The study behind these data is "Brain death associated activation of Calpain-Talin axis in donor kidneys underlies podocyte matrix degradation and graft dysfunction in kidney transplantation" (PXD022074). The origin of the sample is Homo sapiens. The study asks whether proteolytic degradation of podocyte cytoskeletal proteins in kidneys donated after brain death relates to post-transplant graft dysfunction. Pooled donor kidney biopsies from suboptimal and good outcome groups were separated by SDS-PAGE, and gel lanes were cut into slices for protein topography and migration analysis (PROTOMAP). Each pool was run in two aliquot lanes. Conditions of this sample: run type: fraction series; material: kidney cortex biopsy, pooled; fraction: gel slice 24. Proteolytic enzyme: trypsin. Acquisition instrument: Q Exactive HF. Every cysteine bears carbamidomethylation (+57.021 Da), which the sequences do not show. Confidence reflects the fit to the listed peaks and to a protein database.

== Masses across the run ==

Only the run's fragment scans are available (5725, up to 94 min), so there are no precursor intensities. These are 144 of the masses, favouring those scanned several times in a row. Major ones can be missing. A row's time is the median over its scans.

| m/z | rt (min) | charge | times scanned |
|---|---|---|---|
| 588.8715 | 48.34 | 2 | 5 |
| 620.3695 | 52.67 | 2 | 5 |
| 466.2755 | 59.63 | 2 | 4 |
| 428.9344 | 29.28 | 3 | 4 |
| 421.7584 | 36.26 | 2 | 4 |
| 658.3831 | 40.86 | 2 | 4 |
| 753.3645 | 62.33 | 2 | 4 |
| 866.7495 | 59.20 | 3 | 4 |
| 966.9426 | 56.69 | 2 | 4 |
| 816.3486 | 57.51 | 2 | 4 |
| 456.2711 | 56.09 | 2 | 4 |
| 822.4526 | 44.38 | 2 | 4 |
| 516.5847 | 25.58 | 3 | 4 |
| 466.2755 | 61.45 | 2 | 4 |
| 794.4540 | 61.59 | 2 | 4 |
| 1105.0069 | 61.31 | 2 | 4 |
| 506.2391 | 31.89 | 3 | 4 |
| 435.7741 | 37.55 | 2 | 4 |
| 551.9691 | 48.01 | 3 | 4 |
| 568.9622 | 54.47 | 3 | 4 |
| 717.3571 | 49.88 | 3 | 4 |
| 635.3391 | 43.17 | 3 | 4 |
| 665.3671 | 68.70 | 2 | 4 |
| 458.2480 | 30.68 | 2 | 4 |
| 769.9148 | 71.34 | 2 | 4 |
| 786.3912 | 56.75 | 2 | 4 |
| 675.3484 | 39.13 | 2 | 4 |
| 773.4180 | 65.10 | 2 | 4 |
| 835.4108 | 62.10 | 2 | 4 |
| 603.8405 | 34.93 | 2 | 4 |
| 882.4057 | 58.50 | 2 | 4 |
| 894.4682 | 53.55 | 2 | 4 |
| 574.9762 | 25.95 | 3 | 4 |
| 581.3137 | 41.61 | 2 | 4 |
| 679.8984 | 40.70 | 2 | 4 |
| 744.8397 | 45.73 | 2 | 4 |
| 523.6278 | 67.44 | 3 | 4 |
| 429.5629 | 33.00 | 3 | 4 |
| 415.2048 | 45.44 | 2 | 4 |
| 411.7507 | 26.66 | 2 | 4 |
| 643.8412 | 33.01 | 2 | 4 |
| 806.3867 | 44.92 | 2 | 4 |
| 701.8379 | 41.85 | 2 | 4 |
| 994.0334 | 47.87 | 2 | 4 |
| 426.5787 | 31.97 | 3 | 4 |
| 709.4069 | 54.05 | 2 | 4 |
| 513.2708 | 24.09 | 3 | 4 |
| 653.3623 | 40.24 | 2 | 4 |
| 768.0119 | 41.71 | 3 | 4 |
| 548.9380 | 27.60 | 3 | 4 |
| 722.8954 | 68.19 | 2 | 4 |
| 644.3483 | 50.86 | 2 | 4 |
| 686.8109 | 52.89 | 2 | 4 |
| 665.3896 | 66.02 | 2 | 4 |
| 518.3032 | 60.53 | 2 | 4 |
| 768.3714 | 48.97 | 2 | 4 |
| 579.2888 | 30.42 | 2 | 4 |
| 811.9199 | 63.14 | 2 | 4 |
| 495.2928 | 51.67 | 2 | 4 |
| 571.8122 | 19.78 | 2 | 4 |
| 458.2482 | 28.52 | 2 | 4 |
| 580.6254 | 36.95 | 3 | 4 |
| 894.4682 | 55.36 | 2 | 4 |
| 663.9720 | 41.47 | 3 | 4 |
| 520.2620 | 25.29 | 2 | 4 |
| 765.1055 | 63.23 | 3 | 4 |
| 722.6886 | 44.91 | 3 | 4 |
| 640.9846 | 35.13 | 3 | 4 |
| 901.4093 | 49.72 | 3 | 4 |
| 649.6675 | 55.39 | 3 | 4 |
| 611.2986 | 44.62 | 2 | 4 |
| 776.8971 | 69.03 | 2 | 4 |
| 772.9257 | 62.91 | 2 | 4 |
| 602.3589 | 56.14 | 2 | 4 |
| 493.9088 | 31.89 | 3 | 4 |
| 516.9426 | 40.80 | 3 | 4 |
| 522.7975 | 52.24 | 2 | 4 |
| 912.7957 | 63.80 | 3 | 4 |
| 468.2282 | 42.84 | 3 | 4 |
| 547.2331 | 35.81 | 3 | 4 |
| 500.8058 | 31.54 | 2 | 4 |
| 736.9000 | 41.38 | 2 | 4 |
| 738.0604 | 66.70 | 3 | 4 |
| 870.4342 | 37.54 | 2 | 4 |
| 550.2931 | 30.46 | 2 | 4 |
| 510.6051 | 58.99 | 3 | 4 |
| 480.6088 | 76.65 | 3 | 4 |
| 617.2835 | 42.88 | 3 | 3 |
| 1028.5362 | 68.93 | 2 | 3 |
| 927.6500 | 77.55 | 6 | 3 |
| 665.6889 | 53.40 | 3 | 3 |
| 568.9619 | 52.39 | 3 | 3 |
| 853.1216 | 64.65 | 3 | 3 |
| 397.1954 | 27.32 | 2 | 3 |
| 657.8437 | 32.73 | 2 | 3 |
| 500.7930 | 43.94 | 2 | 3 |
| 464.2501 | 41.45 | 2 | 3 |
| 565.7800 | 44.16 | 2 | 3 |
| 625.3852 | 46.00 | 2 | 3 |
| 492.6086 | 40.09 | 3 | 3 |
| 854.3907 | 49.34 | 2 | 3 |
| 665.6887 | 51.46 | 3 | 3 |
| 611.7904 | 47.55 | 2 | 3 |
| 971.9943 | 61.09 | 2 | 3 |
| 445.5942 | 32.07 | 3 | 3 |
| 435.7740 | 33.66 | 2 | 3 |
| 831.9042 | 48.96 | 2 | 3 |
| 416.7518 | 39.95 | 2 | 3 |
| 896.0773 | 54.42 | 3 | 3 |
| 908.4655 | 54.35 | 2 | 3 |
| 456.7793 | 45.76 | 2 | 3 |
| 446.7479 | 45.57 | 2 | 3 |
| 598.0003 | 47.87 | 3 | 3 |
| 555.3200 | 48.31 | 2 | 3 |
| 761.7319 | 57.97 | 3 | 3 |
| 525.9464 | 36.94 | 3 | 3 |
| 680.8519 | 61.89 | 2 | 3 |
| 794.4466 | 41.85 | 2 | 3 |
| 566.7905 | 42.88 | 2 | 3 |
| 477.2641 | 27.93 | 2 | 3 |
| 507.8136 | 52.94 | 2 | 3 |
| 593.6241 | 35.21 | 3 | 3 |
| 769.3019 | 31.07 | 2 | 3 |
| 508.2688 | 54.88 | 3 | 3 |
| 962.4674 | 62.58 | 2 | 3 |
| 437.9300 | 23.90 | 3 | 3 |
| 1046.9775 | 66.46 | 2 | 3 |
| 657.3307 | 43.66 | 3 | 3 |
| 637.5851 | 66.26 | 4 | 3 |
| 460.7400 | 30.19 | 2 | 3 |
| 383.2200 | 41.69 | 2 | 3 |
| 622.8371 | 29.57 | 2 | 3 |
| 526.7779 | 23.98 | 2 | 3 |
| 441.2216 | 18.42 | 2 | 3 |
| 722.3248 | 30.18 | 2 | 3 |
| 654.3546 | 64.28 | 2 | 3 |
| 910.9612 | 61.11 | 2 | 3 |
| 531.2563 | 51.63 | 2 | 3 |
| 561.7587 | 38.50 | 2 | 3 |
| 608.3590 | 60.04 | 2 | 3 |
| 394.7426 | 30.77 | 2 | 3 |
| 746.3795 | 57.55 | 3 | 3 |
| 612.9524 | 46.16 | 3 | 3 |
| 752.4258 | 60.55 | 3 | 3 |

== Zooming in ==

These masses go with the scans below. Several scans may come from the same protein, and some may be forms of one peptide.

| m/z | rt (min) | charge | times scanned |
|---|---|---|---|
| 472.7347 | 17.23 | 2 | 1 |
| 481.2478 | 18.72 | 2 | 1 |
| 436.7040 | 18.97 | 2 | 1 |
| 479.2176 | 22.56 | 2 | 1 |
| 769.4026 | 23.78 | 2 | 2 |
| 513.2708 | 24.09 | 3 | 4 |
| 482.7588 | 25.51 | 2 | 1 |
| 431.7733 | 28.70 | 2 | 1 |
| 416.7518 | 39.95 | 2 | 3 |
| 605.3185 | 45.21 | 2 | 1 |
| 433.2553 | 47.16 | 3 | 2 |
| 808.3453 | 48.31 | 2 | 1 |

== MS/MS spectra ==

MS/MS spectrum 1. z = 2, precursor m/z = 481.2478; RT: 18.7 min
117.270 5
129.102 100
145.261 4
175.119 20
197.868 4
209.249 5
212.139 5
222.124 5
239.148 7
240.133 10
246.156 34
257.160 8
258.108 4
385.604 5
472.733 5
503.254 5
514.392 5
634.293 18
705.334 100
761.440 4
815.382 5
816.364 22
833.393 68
Best candidate: KQAMQEAR
Chance of being right: 99%
Not ruled out: nothing close
Peak assignments: y1 (175.119), y2 (246.156), y4 (503.254), y5 (634.293), y6 (705.334), y7 (833.393), b2 (257.160), y7-H2O (815.382), y7-NH3 (816.364), b2-H2O (239.148), b2-NH3 (240.133), precursor-NH3++ (472.733), internal-QE (258.108)

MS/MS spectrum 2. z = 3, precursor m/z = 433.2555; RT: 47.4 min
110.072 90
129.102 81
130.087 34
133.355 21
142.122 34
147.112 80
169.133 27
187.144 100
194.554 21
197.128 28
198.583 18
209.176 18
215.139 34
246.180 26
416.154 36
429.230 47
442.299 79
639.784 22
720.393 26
Best candidate: LTLLHYDPVVK
Chance of being right: 99%
Not ruled out: nothing close
Peak assignments: y1 (147.112), y2 (246.180), y4 (442.299), y6 (720.393), y7++ (429.230), b2 (215.139), y1-H2O (129.102), y1-NH3 (130.087), b2-H2O (197.128), a2 (187.144), internal-HYD (416.154), imm H (110.072)

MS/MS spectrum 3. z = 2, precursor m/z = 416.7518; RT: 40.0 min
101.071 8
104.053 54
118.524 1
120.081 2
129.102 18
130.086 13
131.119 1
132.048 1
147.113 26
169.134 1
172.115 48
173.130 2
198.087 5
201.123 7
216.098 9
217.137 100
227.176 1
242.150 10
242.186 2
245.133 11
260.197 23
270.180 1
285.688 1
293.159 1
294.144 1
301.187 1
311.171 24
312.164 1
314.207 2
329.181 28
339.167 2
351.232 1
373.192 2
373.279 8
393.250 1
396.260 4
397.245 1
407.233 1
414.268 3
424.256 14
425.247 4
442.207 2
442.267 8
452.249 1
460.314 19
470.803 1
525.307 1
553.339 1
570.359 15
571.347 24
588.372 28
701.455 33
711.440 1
Best candidate: MLQSIIK
Chance of being right: 98%
Not ruled out: nothing close
Peak assignments: y1 (147.113), y2 (260.197), y3 (373.279), y4 (460.314), y5 (588.372), y6 (701.455), y6++ (351.232), b2 (245.133), b3 (373.192), y1-H2O (129.102), y1-NH3 (130.086), y2-H2O (242.186), y5-H2O (570.359), y5-NH3 (571.347), y5-H2O++ (285.688), b4-H2O (442.207), a2 (217.137), internal-SI-CO (173.130), internal-QS-H2O (198.087), internal-SI (201.123), internal-QS (216.098), internal-II (227.176), internal-LQ (242.150), internal-LQS-H2O (311.171), internal-SII (314.207), internal-LQS (329.181), internal-LQSI (442.267), imm Q (101.071), imm M (104.053)

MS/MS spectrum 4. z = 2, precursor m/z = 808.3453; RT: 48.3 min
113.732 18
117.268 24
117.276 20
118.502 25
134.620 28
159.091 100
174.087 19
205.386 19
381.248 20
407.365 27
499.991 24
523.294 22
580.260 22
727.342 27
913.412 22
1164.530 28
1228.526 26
Best candidate: NSWGEEWGM[+15.9949]GGYVK
Chance of being right: 90%
Not ruled out: nothing close
Peak assignments: y5 (523.294), y7 (727.342), y8 (913.412), y11 (1228.526), y11-CH4SO (1164.530), a2 (174.087), imm W (159.091)

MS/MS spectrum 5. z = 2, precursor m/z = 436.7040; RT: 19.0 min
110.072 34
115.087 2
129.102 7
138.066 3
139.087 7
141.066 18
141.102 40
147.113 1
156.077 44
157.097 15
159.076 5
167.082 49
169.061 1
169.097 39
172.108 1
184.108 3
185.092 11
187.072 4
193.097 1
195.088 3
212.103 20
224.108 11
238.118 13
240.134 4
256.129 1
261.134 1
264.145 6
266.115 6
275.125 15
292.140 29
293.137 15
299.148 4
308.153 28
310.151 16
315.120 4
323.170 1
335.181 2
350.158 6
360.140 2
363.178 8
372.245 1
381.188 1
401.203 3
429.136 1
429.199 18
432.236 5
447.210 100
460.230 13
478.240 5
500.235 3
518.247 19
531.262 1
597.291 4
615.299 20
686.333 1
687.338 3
Best candidate: [+27.9949]-ASAPAPGHH
Chance of being right: 75%
Not ruled out: AS[+27.9949]APAPGHH (confidence 15%)
Same sequence; the site is what is uncertain.
Peak assignments (top candidate): y1 (156.077), y2 (293.137), y3 (350.158), y4 (447.210), y4++ (224.108), y5 (518.247), y6 (615.299), y6++ (308.153), y7 (686.333), b2 (187.072), y1-H2O (138.066), y2-H2O (275.125), y4-H2O (429.199), b2-H2O (169.061), a2 (159.076), internal-AP-CO (141.102), internal-AP (169.097), internal-GH (195.088), internal-SAP-H2O (238.118), internal-APA (240.134), internal-SAP (256.129), internal-PGH (292.140), internal-PAPG (323.170), internal-APGH (363.178), internal-PAPGH (460.230), imm H (110.072)

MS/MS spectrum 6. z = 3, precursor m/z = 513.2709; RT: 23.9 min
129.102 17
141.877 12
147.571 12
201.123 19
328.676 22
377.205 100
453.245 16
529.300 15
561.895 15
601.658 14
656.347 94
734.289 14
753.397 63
Best candidate: VEEKEGIPPQQQR
Chance of being right: 60%
Not ruled out: nothing close
Peak assignments: y5 (656.347), y5++ (328.676), y6 (753.397), y6++ (377.205), a2 (201.123)

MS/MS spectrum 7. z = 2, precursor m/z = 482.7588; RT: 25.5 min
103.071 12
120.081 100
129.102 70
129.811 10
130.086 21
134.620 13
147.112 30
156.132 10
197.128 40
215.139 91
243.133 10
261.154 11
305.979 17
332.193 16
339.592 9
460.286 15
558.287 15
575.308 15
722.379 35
Best candidate: ELFDKANK
Chance of being right: 99%
Not ruled out: nothing close
Peak assignments: y1 (147.112), y2 (261.154), y3 (332.193), y4 (460.286), y5 (575.308), y6 (722.379), b2 (243.133), y1-H2O (129.102), y1-NH3 (130.086), y5-NH3 (558.287), a2 (215.139), imm F (120.081)

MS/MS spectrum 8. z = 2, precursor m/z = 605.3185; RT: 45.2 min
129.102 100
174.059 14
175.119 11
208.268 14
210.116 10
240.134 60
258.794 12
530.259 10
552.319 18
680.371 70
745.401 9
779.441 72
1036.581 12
Best candidate: [+42.0106]-MEKVQYLTR
Chance of being right: 99%
Not ruled out: nothing close
Peak assignments: y1 (175.119), y4 (552.319), y5 (680.371), y6 (779.441), y8 (1036.581), b1 (174.059), b4 (530.259)

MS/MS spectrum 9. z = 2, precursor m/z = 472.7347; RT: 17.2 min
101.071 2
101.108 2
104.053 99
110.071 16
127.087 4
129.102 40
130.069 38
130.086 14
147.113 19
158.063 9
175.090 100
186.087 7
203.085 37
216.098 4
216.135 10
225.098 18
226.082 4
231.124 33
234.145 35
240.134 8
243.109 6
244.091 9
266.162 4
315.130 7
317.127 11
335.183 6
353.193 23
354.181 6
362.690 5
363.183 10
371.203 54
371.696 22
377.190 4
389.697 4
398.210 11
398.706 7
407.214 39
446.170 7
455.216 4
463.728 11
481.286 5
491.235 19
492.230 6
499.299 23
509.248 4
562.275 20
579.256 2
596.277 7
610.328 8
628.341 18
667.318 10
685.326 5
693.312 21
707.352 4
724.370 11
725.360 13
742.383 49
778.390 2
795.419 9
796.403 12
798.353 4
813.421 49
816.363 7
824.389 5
Best candidate: MANEKHSK
Chance of being right: 99%
Not ruled out: nothing close
Peak assignments: y1 (147.113), y2 (234.145), y3 (371.203), y4 (499.299), y5 (628.341), y6 (742.383), y6++ (371.696), y7 (813.421), y7++ (407.214), b2 (203.085), b3 (317.127), b4 (446.170), b7 (798.353), y1-H2O (129.102), y1-NH3 (130.086), y2-H2O (216.135), y3-H2O (353.193), y3-NH3 (354.181), y4-H2O (481.286), y5-H2O (610.328), y6-H2O (724.370), y6-NH3 (725.360), y6-H2O++ (362.690), y6-NH3++ (363.183), y7-H2O++ (398.210), b6-H2O (693.312), a2 (175.090), precursor-H2O++ (463.728), internal-AN (186.087), internal-NE-CO (216.098), internal-HS (225.098), internal-NE-H2O (226.082), internal-NE (244.091), internal-KH (266.162), internal-ANE (315.130), internal-NEKH (509.248), imm K (101.108), imm M (104.053), imm H (110.071)

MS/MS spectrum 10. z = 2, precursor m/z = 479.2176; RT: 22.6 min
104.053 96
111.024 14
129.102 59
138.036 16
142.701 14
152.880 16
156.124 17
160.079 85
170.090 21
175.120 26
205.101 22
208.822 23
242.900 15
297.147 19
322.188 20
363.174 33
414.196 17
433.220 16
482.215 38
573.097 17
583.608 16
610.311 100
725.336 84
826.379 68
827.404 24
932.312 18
Best candidate: MTDKCFR
Chance of being right: 99%
Not ruled out: nothing close
Peak assignments: y1 (175.120), y2 (322.188), y3 (482.215), y4 (610.311), y5 (725.336), y5++ (363.174), y6 (826.379), y4-NH3++ (297.147), a2 (205.101), imm M (104.053)

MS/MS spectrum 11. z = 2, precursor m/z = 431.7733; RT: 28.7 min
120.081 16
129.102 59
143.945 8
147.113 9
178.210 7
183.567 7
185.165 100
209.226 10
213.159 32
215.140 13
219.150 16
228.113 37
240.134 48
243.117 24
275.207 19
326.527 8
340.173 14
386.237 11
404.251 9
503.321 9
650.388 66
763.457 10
Best candidate: VLFVEKK
Chance of being right: 98%
Not ruled out: nothing close
Peak assignments: y1 (147.113), y2 (275.207), y3 (404.251), y4 (503.321), y5 (650.388), y6 (763.457), b2 (213.159), y1-H2O (129.102), y3-H2O (386.237), a2 (185.165), imm F (120.081)

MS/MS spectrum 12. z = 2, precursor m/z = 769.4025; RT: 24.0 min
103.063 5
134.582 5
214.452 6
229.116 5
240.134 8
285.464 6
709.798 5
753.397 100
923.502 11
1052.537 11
Best candidate: VEEKEGIPPQQQR
Chance of being right: 90%
Not ruled out: nothing close
Peak assignments: y6 (753.397), y8 (923.502), y9 (1052.537), b2 (229.116)

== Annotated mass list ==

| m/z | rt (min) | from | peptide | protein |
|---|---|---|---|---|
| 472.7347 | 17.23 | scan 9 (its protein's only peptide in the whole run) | MANEKHSK | SERP1 (or a close relative) (rests on one peptide) |
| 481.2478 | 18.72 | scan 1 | KQAMQEAR | SMCO4 |
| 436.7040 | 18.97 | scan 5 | [+27.9949]-ASAPAPGHH (site uncertain) | ATP5MJ |
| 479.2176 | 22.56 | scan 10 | MTDKCFR | TIMM13 |
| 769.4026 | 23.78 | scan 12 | VEEKEGIPPQQQR | NEDD8 |
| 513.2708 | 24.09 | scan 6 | VEEKEGIPPQQQR (uncertain) | NEDD8, if the peptide is right |
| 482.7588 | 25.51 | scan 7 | ELFDKANK | TMEM256 |
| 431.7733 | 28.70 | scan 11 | VLFVEKK | MRPL33 |
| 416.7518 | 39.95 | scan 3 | MLQSIIK | ATP5MJ (or a close relative) |
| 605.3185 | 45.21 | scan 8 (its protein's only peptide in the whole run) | [+42.0106]-MEKVQYLTR | PLN (rests on one peptide) |
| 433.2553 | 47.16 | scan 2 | LTLLHYDPVVK | MRPL33 |
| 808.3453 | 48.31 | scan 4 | NSWGEEWGM[+15.9949]GGYVK | CTSL |

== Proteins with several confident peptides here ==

- Scans 2 and 11: 2 peptides of Large ribosomal subunit protein bL33m (MRPL33, O75394). These scans cover residues 41-51 and 54-60 of its 65 residues.
- Scans 3 and 5: 2 peptides of ATP synthase F(0) complex subunit j, mitochondrial (ATP5MJ, P56378). These scans cover residues 1-7 and 50-58 of its 58 residues. 1 of the peptides could also come from a close relative.